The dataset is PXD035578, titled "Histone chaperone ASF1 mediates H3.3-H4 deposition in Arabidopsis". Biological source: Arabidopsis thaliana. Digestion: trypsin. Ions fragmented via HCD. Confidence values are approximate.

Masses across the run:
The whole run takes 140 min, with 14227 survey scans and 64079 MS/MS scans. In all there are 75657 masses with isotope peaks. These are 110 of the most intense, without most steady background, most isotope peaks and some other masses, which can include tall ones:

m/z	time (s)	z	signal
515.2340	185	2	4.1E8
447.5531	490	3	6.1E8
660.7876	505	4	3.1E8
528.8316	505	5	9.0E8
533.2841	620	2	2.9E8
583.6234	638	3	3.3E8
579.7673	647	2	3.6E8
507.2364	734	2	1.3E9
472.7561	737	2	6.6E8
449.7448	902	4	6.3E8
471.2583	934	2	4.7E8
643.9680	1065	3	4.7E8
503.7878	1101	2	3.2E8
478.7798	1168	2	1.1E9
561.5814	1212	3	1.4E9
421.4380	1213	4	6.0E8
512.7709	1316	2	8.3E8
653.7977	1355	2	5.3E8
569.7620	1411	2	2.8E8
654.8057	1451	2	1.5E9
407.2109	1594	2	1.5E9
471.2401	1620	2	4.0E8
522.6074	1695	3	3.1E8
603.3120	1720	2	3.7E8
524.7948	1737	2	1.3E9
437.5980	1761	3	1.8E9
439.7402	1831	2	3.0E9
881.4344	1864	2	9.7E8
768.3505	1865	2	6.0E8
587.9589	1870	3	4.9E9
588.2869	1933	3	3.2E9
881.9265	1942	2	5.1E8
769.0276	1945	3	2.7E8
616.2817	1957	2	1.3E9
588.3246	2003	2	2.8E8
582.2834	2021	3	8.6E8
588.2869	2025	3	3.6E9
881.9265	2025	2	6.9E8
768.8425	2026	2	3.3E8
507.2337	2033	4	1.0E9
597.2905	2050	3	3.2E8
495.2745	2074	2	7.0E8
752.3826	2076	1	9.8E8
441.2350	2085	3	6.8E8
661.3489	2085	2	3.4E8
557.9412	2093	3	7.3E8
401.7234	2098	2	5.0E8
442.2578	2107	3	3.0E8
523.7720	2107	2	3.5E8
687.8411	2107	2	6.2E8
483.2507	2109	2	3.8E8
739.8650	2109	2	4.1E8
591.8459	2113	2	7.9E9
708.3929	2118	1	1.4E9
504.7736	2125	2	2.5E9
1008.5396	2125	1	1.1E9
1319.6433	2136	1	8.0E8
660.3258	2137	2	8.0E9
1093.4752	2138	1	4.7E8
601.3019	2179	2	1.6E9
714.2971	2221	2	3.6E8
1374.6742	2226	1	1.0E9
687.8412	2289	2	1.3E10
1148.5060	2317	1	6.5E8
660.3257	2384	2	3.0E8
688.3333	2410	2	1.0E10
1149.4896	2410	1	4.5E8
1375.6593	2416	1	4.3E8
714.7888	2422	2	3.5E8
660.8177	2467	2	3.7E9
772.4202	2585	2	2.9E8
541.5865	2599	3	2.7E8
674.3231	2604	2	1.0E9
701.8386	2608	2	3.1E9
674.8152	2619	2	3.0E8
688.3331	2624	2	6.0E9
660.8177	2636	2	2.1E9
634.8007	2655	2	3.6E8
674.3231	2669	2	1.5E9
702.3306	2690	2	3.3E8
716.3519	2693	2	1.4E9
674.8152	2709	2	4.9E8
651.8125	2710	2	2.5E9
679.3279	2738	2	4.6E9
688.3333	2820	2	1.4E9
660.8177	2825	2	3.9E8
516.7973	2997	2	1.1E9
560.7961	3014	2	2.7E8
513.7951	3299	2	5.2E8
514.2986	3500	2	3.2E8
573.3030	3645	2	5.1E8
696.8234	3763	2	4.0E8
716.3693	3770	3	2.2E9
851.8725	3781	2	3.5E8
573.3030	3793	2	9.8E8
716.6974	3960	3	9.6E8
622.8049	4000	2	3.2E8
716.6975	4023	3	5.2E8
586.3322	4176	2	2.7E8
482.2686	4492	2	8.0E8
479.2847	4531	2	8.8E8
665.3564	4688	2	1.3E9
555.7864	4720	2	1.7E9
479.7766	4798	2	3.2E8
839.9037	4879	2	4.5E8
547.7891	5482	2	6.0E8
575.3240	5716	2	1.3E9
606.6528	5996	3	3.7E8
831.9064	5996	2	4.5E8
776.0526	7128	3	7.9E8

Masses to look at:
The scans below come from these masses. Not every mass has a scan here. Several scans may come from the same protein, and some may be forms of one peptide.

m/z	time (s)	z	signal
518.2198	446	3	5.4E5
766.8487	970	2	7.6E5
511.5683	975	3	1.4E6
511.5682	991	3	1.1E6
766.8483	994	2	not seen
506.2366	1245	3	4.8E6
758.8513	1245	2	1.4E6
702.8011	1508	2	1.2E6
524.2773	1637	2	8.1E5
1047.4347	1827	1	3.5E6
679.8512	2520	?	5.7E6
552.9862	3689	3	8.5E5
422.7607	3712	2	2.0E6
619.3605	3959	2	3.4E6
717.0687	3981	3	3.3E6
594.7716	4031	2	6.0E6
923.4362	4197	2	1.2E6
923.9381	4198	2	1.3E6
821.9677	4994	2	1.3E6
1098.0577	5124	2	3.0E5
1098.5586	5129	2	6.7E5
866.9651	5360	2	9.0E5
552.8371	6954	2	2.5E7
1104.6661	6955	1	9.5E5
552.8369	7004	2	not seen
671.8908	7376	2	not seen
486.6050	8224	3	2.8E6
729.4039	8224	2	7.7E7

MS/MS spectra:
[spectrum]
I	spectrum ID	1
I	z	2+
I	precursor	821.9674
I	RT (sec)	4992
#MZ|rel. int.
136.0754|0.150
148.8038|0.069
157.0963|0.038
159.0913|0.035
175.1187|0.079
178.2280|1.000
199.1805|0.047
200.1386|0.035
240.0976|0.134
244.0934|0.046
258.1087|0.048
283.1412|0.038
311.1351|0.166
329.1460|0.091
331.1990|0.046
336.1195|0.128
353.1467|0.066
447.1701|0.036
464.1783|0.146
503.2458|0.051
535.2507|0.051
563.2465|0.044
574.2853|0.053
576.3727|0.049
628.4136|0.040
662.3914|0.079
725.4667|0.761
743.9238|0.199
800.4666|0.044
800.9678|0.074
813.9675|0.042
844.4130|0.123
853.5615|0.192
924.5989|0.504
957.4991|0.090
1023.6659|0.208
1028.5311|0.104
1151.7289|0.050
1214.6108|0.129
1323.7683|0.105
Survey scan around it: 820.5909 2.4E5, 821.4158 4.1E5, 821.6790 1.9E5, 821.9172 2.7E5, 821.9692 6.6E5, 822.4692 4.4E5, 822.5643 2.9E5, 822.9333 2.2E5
Matches:
- (+43.01)-IYGDQVAKPGAIIVR - 85%
Fragment matches: 136.0754 = immonium Y | 157.0963 = b1 | 175.1187 = y1 | 200.1386 = internal-AK | 244.0934 = internal-DQ | 336.1195 = internal-YGD | 464.1783 = internal-YGDQ | 628.4136 = y6 | 662.3914 = y13++ | 725.4667 = y7 | 743.9238 = y14++ | 853.5615 = y8 | 924.5989 = y9 | 1023.6659 = y10 | 1151.7289 = y11 | 1323.7683 = y13

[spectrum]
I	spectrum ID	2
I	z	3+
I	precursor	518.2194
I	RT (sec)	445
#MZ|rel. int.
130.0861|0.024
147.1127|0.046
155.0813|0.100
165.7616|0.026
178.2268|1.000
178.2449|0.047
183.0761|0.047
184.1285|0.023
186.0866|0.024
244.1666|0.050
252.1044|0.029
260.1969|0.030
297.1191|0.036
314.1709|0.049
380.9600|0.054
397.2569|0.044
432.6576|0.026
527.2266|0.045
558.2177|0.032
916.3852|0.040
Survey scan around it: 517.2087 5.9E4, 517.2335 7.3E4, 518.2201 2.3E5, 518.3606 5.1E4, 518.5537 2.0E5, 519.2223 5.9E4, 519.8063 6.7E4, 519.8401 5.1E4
Matches:
- EANANHC(+57.02)EDDHLK - 90%
Fragment matches: 130.0861 = y1-NH3 | 147.1127 = y1 | 183.0761 = b2-H2O | 260.1969 = y2 | 297.1191 = b3-H2O | 397.2569 = y3 | 527.2266 = y8++ | 916.3852 = y7

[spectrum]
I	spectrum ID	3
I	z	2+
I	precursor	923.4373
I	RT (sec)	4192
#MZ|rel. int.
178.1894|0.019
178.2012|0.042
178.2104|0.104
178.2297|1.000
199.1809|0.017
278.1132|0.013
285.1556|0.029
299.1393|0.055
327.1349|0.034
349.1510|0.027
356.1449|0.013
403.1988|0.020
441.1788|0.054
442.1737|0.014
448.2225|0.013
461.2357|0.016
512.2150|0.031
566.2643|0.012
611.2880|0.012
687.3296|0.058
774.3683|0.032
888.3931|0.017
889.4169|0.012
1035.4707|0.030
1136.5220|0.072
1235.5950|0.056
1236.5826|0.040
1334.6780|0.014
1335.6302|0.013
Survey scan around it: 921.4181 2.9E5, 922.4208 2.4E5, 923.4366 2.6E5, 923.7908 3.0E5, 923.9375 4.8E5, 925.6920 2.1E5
Matches:
- YYNAVVTFNSPEEANK - 99%
Fragment matches: 285.1556 = internal-NAV | 299.1393 = a2 | 327.1349 = b2 | 349.1510 = internal-YNA | 356.1449 = internal-PEE | 441.1788 = b3 | 448.2225 = internal-YNAV | 461.2357 = y4 | 512.2150 = b4 | 611.2880 = b5 | 687.3296 = y6 | 774.3683 = y7 | 888.3931 = y8 | 1035.4707 = y9 | 1136.5220 = y10 | 1235.5950 = y11 | 1334.6780 = y12

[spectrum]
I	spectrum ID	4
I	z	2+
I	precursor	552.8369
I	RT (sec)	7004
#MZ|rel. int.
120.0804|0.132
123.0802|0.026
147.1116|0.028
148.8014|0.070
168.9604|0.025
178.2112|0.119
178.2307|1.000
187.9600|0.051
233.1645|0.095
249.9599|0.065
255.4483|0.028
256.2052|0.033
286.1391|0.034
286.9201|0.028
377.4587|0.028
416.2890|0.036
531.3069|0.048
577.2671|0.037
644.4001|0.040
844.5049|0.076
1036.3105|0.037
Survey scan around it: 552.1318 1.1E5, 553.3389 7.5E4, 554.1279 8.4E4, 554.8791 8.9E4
Matches:
- IFSLIDGLVK - 95%
Fragment matches: 120.0804 = immonium F | 147.1116 = y1 | 233.1645 = a2 | 286.1391 = internal-IDG | 416.2890 = y4 | 531.3069 = y5 | 644.4001 = y6 | 844.5049 = y8

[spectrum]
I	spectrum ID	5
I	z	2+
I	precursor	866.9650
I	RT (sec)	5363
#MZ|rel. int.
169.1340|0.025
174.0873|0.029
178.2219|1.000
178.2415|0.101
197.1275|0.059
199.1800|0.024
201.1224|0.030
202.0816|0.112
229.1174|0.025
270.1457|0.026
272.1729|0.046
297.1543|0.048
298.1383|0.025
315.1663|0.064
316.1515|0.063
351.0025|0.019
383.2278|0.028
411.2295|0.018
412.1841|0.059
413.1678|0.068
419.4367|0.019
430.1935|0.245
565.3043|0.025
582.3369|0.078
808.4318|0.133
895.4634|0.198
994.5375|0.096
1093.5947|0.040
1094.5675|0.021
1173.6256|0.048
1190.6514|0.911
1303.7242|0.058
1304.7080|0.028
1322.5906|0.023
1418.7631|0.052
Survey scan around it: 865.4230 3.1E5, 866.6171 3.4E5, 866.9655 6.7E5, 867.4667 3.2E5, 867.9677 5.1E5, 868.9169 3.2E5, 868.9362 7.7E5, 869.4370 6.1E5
Matches:
- NSLDIPVVSPEPNVPR - 99%
Fragment matches: 169.1340 = internal-PV-CO | 174.0873 = a2 | 197.1275 = internal-PV | 201.1224 = internal-SL | 202.0816 = b2 | 229.1174 = internal-LD | 272.1729 = y2 | 297.1543 = b3-H2O | 298.1383 = b3-NH3 | 315.1663 = b3 | 316.1515 = internal-SLD | 383.2278 = internal-PVVS | 412.1841 = b4-H2O | 413.1678 = b4-NH3 | 430.1935 = b4 | 565.3043 = y5-NH3 | 582.3369 = y5 | 808.4318 = y7 | 895.4634 = y8 | 994.5375 = y9 | 1093.5947 = y10 | 1173.6256 = y11-NH3 | 1190.6514 = y11 | 1303.7242 = y12 | 1418.7631 = y13

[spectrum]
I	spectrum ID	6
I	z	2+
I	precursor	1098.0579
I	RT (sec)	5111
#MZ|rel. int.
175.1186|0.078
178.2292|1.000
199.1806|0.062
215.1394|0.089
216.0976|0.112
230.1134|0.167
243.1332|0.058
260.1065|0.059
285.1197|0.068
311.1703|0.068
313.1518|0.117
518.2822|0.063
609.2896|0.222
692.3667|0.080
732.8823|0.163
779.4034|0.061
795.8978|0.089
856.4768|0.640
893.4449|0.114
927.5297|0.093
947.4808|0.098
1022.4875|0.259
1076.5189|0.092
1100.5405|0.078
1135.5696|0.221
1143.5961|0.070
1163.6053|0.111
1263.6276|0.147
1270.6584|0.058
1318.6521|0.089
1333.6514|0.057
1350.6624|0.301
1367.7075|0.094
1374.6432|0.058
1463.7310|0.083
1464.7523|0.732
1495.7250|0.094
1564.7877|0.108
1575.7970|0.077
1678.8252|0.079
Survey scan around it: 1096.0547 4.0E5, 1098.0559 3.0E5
Matches:
- VSSQSIEPPAVEDPQIELEK - 90%
Fragment matches: 518.2822 = y4 | 609.2896 = internal-PPAVED | 732.8823 = y13++ | 856.4768 = y7 | 1100.5405 = y9 | 1270.6584 = y11 | 1350.6624 = y12-NH3 | 1367.7075 = y12 | 1464.7523 = y13 | 1575.7970 = y14-H2O

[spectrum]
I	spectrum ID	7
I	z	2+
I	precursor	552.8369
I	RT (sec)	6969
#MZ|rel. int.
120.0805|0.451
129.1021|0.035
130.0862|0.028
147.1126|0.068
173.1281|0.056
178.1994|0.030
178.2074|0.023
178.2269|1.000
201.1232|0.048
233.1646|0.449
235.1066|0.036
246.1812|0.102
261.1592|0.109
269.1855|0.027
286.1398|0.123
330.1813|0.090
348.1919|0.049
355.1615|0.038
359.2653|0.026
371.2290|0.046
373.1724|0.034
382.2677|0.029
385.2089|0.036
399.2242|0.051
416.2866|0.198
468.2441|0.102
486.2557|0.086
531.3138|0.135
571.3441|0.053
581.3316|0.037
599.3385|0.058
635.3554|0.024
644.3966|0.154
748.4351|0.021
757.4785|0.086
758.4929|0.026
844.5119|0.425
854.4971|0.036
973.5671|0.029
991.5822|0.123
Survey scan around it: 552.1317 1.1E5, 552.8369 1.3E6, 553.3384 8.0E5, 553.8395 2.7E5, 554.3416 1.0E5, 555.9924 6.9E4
The same precursor as scan 4. Shared peaks include that scan's y1, y4, y5, y6 and y8.
Matches:
- IFSLIDGLVK - 99%
Fragment matches: 120.0805 = immonium F | 129.1021 = y1-H2O | 130.0862 = y1-NH3 | 147.1126 = y1 | 173.1281 = internal-SL-CO | 201.1232 = internal-SL | 233.1646 = a2 | 235.1066 = internal-FS | 246.1812 = y2 | 261.1592 = b2 | 286.1398 = internal-IDG | 330.1813 = b3-H2O | 348.1919 = b3 | 359.2653 = y3 | 385.2089 = internal-DGLV | 399.2242 = internal-LIDG | 416.2866 = y4 | 531.3138 = y5 | 644.3966 = y6 | 757.4785 = y7 | 844.5119 = y8 | 973.5671 = y9-H2O | 991.5822 = y9

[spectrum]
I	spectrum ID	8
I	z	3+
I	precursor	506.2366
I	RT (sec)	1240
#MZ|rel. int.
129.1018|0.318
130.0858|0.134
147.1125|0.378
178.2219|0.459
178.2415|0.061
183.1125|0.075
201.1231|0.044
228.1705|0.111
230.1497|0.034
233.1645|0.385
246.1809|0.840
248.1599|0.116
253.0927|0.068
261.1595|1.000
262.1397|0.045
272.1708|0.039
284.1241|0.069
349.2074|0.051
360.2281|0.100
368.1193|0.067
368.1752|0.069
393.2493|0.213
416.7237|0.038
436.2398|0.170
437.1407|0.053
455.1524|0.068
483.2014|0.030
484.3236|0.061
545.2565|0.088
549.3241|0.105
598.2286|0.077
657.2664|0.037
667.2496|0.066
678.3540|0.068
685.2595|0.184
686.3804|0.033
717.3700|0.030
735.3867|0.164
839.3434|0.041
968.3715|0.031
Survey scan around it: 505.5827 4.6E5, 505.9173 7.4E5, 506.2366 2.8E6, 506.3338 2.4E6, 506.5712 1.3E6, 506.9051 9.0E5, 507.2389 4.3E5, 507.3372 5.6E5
Matches:
- MVHDDSPGEISTTK - 99%
Fragment matches: 129.1018 = y1-H2O | 130.0858 = y1-NH3 | 147.1125 = y1 | 230.1497 = y2-H2O | 248.1599 = y2 | 284.1241 = internal-PGE | 349.2074 = y3 | 368.1193 = internal-HDD | 368.1752 = b3 | 416.7237 = y8++ | 436.2398 = y4 | 455.1524 = internal-HDDS | 483.2014 = b4 | 549.3241 = y5 | 598.2286 = b5 | 657.2664 = a6 | 667.2496 = b6-H2O | 685.2595 = b6 | 717.3700 = y7-H2O | 735.3867 = y7 | 968.3715 = b9

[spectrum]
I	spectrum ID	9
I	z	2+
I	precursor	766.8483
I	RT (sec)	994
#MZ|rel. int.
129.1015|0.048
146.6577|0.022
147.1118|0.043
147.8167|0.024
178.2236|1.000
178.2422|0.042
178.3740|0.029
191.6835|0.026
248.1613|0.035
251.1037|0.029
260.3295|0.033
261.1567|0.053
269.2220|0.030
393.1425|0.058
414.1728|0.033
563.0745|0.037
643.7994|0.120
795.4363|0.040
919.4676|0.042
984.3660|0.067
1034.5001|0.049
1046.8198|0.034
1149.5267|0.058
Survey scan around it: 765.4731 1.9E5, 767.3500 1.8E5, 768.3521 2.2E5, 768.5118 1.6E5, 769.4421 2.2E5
Relative to scan 8, the neutral mass is about 15.99 Da heavier. Recurring here: scan 8's y1 and y2. Moved by the same mass: that scan's b9 to 984.3660.
Matches:
- M(+15.99)VHDDSPGEISTTK - 99%
Fragment matches: 129.1015 = y1-H2O | 147.1118 = y1 | 248.1613 = y2 | 643.7994 = y12++ | 919.4676 = y9 | 984.3660 = b9 | 1034.5001 = y10 | 1149.5267 = y11

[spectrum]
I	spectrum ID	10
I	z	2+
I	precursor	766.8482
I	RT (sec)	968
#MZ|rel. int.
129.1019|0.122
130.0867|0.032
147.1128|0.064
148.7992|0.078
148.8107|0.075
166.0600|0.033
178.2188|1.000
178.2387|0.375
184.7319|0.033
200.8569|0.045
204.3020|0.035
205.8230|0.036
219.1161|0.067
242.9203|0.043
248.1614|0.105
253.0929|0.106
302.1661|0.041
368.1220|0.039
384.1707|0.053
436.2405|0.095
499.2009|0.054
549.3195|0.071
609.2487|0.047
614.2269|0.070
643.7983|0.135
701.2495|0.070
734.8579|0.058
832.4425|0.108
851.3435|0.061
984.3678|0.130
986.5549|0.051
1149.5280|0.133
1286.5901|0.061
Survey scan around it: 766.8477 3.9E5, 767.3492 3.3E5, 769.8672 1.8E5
Same precursor as scan 9 and at about the same time. The peaks in common include that scan's b9, y1, y2, y11 and y12++.
Matches:
- M(+15.99)VHDDSPGEISTTK - 99%
Fragment matches: 129.1019 = y1-H2O | 130.0867 = y1-NH3 | 147.1128 = y1 | 219.1161 = a2 | 248.1614 = y2 | 368.1220 = internal-HDD | 384.1707 = b3 | 436.2405 = y4 | 499.2009 = b4 | 549.3195 = y5 | 614.2269 = b5 | 643.7983 = y12++ | 701.2495 = b6 | 832.4425 = y8 | 984.3678 = b9 | 1149.5280 = y11 | 1286.5901 = y12

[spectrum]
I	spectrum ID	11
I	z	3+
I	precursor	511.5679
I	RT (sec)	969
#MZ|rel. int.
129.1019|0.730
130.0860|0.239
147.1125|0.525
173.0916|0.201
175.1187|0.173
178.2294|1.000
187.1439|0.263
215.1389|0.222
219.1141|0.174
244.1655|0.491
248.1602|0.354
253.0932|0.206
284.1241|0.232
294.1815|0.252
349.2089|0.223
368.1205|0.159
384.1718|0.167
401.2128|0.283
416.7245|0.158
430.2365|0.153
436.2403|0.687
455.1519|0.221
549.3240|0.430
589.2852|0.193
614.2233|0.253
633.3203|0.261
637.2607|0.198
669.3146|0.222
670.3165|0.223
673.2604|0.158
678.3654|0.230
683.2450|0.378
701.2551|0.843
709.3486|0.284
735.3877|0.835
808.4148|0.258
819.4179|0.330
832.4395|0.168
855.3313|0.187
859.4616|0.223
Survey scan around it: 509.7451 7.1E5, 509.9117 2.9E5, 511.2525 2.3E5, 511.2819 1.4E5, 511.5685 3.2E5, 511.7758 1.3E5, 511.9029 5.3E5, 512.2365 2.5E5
Same neutral mass as scan 10, in a different charge state and at about the same time. The peaks in common include that scan's b3, b5, b6, y1, y2, y4, y5 and y8.
Matches:
- M(+15.99)VHDDSPGEISTTK - 99%
Fragment matches: 129.1019 = y1-H2O | 130.0860 = y1-NH3 | 147.1125 = y1 | 219.1141 = a2 | 248.1602 = y2 | 253.0932 = internal-HD | 284.1241 = internal-PGE | 349.2089 = y3 | 368.1205 = internal-HDD | 384.1718 = b3 | 416.7245 = y8++ | 436.2403 = y4 | 455.1519 = internal-HDDS | 549.3240 = y5 | 614.2233 = b5 | 637.2607 = b6-CH4SO | 673.2604 = a6 | 678.3654 = y6 | 683.2450 = b6-H2O | 701.2551 = b6 | 735.3877 = y7 | 832.4395 = y8 | 855.3313 = b8

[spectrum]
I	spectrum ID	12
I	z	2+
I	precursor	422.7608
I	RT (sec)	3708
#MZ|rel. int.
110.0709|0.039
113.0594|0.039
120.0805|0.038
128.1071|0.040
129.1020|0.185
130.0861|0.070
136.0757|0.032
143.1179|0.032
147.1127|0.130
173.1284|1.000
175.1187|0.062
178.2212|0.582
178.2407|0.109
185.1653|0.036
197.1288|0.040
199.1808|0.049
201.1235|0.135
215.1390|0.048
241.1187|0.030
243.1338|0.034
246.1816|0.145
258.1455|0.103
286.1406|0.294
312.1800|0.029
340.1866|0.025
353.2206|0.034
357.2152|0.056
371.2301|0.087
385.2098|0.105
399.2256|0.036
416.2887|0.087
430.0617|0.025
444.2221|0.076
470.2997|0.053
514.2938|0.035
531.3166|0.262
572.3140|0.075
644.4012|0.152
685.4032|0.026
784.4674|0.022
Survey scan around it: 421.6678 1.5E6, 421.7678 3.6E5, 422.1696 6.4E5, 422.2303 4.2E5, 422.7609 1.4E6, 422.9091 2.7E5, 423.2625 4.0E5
Compared with scan 4, this peptide measures about 260.15 Da lighter. Recurring here: scan 4's y1, y4, y5 and y6.
Matches:
- SLIDGLVK - 99%
Fragment matches: 129.1020 = y1-H2O | 130.0861 = y1-NH3 | 147.1127 = y1 | 173.1284 = a2 | 201.1235 = b2 | 246.1816 = y2 | 286.1406 = internal-IDG | 385.2098 = internal-DGLV | 399.2256 = internal-LIDG | 416.2887 = y4 | 514.2938 = y5-NH3 | 531.3166 = y5 | 644.4012 = y6

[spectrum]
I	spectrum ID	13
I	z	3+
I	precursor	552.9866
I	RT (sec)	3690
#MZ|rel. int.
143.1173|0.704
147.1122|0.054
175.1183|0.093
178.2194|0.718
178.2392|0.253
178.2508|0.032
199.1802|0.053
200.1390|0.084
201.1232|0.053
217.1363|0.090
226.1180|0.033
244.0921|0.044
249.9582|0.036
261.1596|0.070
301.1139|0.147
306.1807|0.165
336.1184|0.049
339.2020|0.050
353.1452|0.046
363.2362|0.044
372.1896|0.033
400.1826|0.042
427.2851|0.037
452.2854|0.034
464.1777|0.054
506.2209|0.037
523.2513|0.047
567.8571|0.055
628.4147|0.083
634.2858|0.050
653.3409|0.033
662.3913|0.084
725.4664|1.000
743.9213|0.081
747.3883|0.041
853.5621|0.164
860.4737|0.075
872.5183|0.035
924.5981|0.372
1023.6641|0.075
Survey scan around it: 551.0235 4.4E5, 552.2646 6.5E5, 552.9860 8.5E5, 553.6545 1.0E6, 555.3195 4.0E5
Relative to scan 1, this peptide measures about 14.02 Da heavier. Recurring here: scan 1's y1, y6, y7, y8, y9, y10, y13++ and y14++.
Matches:
- (+57.02)-IYGDQVAKPGAIIVR - 85%
Fragment matches: 143.1173 = a1 | 175.1183 = y1 | 200.1390 = internal-AK | 226.1180 = internal-PGA | 244.0921 = internal-DQ | 301.1139 = internal-GDQ | 306.1807 = a2 | 336.1184 = internal-YGD | 339.2020 = internal-PGAI | 363.2362 = y7++ | 400.1826 = internal-GDQV | 427.2851 = y8++ | 452.2854 = internal-PGAII | 464.1777 = internal-YGDQ | 506.2209 = b4 | 567.8571 = y11-NH3++ | 628.4147 = y6 | 634.2858 = b5 | 662.3913 = y13++ | 725.4664 = y7 | 743.9213 = y14++ | 853.5621 = y8 | 924.5981 = y9 | 1023.6641 = y10

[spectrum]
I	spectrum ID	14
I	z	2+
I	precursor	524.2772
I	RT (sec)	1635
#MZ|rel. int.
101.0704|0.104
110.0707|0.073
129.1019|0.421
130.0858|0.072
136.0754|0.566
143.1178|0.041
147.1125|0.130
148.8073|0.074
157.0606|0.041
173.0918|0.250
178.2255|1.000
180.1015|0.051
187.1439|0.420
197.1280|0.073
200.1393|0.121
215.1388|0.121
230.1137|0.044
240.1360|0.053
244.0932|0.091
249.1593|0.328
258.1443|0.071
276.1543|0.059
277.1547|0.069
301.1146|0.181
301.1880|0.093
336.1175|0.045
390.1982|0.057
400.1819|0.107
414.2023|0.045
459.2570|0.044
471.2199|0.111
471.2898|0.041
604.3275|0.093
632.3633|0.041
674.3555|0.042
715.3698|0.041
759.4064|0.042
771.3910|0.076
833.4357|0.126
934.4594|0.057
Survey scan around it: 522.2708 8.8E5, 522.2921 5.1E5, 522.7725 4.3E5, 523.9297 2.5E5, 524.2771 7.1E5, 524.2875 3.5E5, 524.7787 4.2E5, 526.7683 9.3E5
Matches:
- IYGDQVAKPG - 75%
Fragment matches: 101.0704 = immonium Q | 136.0754 = immonium Y | 173.0918 = y2 | 249.1593 = a2 | 277.1547 = b2 | 301.1146 = internal-GDQ | 301.1880 = y3 | 336.1175 = internal-YGD | 400.1819 = internal-GDQV | 471.2898 = y5 | 771.3910 = y8 | 934.4594 = y9

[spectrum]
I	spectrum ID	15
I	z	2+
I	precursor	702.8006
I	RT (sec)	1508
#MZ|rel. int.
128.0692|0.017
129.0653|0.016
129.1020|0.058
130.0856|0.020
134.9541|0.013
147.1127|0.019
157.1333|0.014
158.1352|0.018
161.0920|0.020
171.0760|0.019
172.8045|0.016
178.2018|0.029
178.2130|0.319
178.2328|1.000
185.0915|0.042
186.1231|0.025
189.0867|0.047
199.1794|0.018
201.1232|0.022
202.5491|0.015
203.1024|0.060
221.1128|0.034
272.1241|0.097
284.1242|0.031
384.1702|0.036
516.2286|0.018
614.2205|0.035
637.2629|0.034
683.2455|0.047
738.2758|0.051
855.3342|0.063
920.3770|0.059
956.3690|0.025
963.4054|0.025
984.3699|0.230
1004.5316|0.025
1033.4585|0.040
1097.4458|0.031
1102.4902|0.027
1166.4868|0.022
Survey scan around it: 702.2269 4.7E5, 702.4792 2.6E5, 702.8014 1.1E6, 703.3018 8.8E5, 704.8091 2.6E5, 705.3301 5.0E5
Compared with scan 10, the neutral mass is about 128.10 Da lighter. Recurring here: that scan's b3, b5 and b9.
Matches:
- M(+15.99)VHDDSPGEISTT - 99%
Fragment matches: 203.1024 = y2-H2O | 221.1128 = y2 | 284.1242 = internal-PGE | 384.1702 = b3 | 614.2205 = b5 | 683.2455 = b6-H2O | 855.3342 = b8 | 920.3770 = b9-CH4SO | 956.3690 = a9 | 984.3699 = b9 | 1033.4585 = b10-CH4SO | 1097.4458 = b10 | 1166.4868 = b11-H2O

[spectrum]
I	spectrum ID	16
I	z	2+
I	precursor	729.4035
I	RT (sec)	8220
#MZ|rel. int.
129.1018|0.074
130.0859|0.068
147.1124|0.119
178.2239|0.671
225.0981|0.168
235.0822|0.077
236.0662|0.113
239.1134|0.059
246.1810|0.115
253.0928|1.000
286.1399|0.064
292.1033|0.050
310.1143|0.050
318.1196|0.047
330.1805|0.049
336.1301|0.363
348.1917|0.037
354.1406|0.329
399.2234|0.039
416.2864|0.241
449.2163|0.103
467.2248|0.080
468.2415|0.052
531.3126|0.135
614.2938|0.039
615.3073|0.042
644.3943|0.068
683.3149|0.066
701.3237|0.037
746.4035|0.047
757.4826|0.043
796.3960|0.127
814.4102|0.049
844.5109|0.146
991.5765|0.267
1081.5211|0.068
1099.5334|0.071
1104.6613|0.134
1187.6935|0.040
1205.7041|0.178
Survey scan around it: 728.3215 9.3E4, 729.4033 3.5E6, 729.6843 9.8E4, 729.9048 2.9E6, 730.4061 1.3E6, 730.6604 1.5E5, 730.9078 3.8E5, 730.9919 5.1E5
Relative to scan 4, this peptide measures about 353.13 Da heavier. Shared peaks include scan 4's y1, y4, y5, y6 and y8.
Matches:
- DHTIFSLIDGLVK - 99%
Fragment matches: 129.1018 = y1-H2O | 130.0859 = y1-NH3 | 147.1124 = y1 | 225.0981 = a2 | 235.0822 = b2-H2O | 239.1134 = internal-HT | 246.1810 = y2 | 253.0928 = b2 | 286.1399 = internal-IDG | 330.1805 = internal-IFS-H2O | 336.1301 = b3-H2O | 348.1917 = internal-IFS | 354.1406 = b3 | 399.2234 = internal-LIDG | 416.2864 = y4 | 449.2163 = b4-H2O | 467.2248 = b4 | 531.3126 = y5 | 614.2938 = b5 | 644.3943 = y6 | 683.3149 = b6-H2O | 701.3237 = b6 | 757.4826 = y7 | 796.3960 = b7-H2O | 814.4102 = b7 | 844.5109 = y8 | 991.5765 = y9 | 1081.5211 = b10-H2O | 1099.5334 = b10 | 1104.6613 = y10 | 1187.6935 = y11-H2O | 1205.7041 = y11

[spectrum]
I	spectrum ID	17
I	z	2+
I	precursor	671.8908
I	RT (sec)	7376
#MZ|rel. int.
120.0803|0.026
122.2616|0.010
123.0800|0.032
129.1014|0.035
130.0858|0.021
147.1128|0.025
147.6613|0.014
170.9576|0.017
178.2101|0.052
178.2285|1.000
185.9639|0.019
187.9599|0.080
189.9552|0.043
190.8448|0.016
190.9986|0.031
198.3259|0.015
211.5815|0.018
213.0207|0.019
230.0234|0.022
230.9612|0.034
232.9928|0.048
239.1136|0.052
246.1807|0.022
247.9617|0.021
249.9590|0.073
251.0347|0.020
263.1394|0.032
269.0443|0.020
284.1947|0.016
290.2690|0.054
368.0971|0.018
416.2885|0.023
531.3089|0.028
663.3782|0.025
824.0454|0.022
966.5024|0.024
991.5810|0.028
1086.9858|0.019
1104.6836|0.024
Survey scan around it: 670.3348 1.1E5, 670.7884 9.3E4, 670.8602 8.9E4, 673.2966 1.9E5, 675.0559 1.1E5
Against scan 16, this peptide measures about 115.03 Da lighter. Shared peaks include scan 16's y1, y2, y4, y5 and y9. Shifted by that mass: scan 16's b3 to 239.1136 (b2 here).
Matches:
- HTIFSLIDGLVK - 90%
Fragment matches: 120.0803 = immonium F | 129.1014 = y1-H2O | 130.0858 = y1-NH3 | 147.1128 = y1 | 239.1136 = b2 | 246.1807 = y2 | 416.2885 = y4 | 531.3089 = y5 | 663.3782 = prec-NH3++ | 966.5024 = b9-H2O | 991.5810 = y9

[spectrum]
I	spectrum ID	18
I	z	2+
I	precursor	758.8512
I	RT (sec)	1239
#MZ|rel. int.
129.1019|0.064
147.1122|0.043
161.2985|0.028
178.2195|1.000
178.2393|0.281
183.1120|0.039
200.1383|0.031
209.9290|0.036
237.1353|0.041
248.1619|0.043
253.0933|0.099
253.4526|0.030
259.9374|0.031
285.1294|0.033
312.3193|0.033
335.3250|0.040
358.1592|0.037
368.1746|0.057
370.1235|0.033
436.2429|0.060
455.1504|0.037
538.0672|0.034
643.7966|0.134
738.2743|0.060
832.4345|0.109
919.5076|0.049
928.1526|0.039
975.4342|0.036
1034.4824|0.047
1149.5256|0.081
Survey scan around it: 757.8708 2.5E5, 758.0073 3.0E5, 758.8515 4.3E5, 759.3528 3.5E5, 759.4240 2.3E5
The same neutral mass as scan 8, in a different charge state and at about the same time. The peaks in common include that scan's b3, y1, y2 and y4.
Matches:
- MVHDDSPGEISTTK - 99%
Fragment matches: 129.1019 = y1-H2O | 147.1122 = y1 | 248.1619 = y2 | 368.1746 = b3 | 436.2429 = y4 | 455.1504 = internal-HDDS | 643.7966 = y12++ | 832.4345 = y8 | 1034.4824 = y10 | 1149.5256 = y11

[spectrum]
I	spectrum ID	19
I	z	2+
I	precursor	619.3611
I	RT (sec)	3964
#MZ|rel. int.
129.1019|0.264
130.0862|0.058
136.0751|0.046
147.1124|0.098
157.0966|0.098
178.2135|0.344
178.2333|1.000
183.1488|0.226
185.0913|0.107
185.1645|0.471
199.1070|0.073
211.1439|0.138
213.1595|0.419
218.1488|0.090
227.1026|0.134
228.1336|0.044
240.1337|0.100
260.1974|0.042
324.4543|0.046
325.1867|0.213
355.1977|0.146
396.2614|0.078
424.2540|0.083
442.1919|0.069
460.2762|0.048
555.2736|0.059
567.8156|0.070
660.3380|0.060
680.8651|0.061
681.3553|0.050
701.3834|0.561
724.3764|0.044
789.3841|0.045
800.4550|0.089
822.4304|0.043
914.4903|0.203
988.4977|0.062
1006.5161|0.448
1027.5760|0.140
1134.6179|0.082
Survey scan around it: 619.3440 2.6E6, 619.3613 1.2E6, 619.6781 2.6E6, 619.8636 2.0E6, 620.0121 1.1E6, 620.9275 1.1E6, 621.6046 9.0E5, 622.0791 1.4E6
Matches:
- IPLNVPSQELK - 99%
Fragment matches: 129.1019 = y1-H2O | 130.0862 = y1-NH3 | 147.1124 = y1 | 183.1488 = a2 | 211.1439 = b2 | 260.1974 = y2 | 325.1867 = internal-PLN | 424.2540 = internal-PLNV | 442.1919 = internal-PSQE | 555.2736 = internal-PSQEL | 701.3834 = y6 | 800.4550 = y7 | 914.4903 = y8 | 1027.5760 = y9
Apparently also in the isolation window: LVVPSPEKPSYAQLEAK [z=3] - 213.1595 = b2 | 218.1488 = y2 | 460.2762 = y4 | 822.4304 = y7 | 1006.5161 = y9 | 1134.6179 = y10

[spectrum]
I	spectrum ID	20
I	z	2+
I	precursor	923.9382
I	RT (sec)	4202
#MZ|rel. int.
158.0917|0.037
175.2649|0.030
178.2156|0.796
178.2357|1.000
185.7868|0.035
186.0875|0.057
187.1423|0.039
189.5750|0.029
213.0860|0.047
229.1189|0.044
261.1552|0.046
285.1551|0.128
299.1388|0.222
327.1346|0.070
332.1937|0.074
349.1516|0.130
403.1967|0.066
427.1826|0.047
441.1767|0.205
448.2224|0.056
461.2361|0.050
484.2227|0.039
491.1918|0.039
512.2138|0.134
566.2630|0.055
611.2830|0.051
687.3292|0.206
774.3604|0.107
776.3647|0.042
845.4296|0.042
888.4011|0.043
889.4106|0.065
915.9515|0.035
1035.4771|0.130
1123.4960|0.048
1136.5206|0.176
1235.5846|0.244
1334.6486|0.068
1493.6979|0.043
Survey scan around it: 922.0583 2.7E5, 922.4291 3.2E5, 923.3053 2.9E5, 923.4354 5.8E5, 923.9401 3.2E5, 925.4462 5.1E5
Matches:
- YYNAVVTFNSPEEANK at M+1 - 99%
Fragment matches: 261.1552 = y2 | 285.1551 = internal-NAV | 299.1388 = a2 | 327.1346 = b2 | 332.1937 = y3 | 349.1516 = internal-YNA | 427.1826 = internal-PEEA | 441.1767 = b3 | 461.2361 = y4 | 512.2138 = b4 | 611.2830 = b5 | 687.3292 = y6 | 774.3604 = y7 | 888.4011 = y8 | 889.4106 = y8 iso1 | 1035.4771 = y9 | 1136.5206 = y10 | 1235.5846 = y11 | 1334.6486 = y12

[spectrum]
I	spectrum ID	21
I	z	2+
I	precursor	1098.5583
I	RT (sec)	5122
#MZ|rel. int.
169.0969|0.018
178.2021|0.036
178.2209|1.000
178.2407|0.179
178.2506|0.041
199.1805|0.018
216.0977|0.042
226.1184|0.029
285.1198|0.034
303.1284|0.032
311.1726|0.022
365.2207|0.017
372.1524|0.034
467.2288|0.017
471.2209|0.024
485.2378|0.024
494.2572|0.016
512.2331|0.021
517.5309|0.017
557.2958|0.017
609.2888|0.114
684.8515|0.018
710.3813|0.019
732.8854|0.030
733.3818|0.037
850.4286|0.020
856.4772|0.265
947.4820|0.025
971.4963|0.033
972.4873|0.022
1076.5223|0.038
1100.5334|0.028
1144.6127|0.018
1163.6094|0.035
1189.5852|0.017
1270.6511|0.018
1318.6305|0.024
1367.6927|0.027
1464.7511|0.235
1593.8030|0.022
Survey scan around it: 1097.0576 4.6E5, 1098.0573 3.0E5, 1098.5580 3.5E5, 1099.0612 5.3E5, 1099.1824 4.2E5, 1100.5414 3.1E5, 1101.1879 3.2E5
Matches:
- VSSQSIEPPAVEDPQIELEK at M+1 - 90%
Fragment matches: 169.0969 = b2-H2O | 285.1198 = internal-SSQ-H2O | 303.1284 = internal-SSQ | 471.2209 = b5-H2O | 494.2572 = internal-PPAVE | 512.2331 = internal-PAVED | 609.2888 = internal-PPAVED | 732.8854 = y13++ | 733.3818 = y13++ iso1 | 856.4772 = y7 | 971.4963 = y8 | 1100.5334 = y9 | 1270.6511 = y11 | 1367.6927 = y12 | 1464.7511 = y13 | 1593.8030 = y14

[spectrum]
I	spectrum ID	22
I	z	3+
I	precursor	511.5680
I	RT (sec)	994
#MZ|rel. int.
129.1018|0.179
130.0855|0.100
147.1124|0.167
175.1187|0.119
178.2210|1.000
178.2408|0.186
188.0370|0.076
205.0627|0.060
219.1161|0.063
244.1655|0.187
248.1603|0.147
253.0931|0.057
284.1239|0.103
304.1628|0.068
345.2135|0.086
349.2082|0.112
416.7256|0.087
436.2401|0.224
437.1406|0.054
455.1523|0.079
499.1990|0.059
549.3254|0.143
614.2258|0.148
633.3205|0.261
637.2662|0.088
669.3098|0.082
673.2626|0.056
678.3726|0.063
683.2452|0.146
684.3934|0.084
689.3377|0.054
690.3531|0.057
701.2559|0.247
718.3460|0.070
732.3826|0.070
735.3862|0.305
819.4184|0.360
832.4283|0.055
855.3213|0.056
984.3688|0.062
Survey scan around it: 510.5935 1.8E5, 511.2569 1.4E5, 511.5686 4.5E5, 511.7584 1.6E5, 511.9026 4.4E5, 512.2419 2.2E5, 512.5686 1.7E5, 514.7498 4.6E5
The same neutral mass as scan 9, at another charge and at about the same time. The peaks in common include scan 9's b9, y1 and y2.
Matches:
- M(+15.99)VHDDSPGEISTTK - 99%
Fragment matches: 129.1018 = y1-H2O | 130.0855 = y1-NH3 | 147.1124 = y1 | 219.1161 = a2 | 248.1603 = y2 | 284.1239 = internal-PGE | 349.2082 = y3 | 416.7256 = y8++ | 436.2401 = y4 | 455.1523 = internal-HDDS | 499.1990 = b4 | 549.3254 = y5 | 614.2258 = b5 | 673.2626 = a6 | 678.3726 = y6 | 683.2452 = b6-H2O | 701.2559 = b6 | 735.3862 = y7 | 832.4283 = y8 | 855.3213 = b8 | 984.3688 = b9

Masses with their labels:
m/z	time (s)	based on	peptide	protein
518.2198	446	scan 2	EANANHC(+57.02)EDDHLK	SDN3
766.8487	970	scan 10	M(+15.99)VHDDSPGEISTTK	SDN3
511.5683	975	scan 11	M(+15.99)VHDDSPGEISTTK	SDN3
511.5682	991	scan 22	M(+15.99)VHDDSPGEISTTK	SDN3
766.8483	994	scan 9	M(+15.99)VHDDSPGEISTTK	SDN3
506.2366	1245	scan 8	MVHDDSPGEISTTK	SDN3
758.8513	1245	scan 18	MVHDDSPGEISTTK	SDN3
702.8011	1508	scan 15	M(+15.99)VHDDSPGEISTT	SDN3
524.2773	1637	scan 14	IYGDQVAKPG (uncertain)	RPL27, if the peptide is right
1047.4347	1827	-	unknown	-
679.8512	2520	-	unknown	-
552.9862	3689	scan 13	(+57.02)-IYGDQVAKPGAIIVR	RPL27
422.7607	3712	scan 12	SLIDGLVK	RPL27
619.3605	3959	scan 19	IPLNVPSQELK	SDN3
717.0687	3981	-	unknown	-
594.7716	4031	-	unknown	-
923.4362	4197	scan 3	YYNAVVTFNSPEEANK	SDN3
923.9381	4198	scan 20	YYNAVVTFNSPEEANK at M+1	SDN3
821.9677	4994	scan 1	(+43.01)-IYGDQVAKPGAIIVR	RPL27
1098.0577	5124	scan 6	VSSQSIEPPAVEDPQIELEK	IQD31
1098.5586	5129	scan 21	VSSQSIEPPAVEDPQIELEK at M+1	IQD31
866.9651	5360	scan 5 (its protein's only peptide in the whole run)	NSLDIPVVSPEPNVPR	Uncharacterized protein At2g30880 (O80853) (rests on one peptide)
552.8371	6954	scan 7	IFSLIDGLVK	RPL27
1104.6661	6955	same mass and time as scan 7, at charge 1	IFSLIDGLVK	RPL27
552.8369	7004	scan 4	IFSLIDGLVK	RPL27
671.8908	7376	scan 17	HTIFSLIDGLVK	RPL27
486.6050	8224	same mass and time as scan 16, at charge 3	DHTIFSLIDGLVK	RPL27
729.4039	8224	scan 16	DHTIFSLIDGLVK	RPL27

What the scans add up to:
- Scans 1, 4, 7, 12, 13, 16 and 17: 5 peptides of Large ribosomal subunit protein bL27c (RPL27, Q9FLN4). These scans cover residues 82-96 and 113-125 of its 198 residues. Scan 14 may belong here too.
- Scans 2, 3, 8, 9, 10, 11, 15, 18, 19, 20 and 22: 5 peptides of Small RNA degrading nuclease 3 (SDN3, Q8RXK2). These scans cover residues 559-572, 615-625, 645-660 and 708-720 of its 782 residues.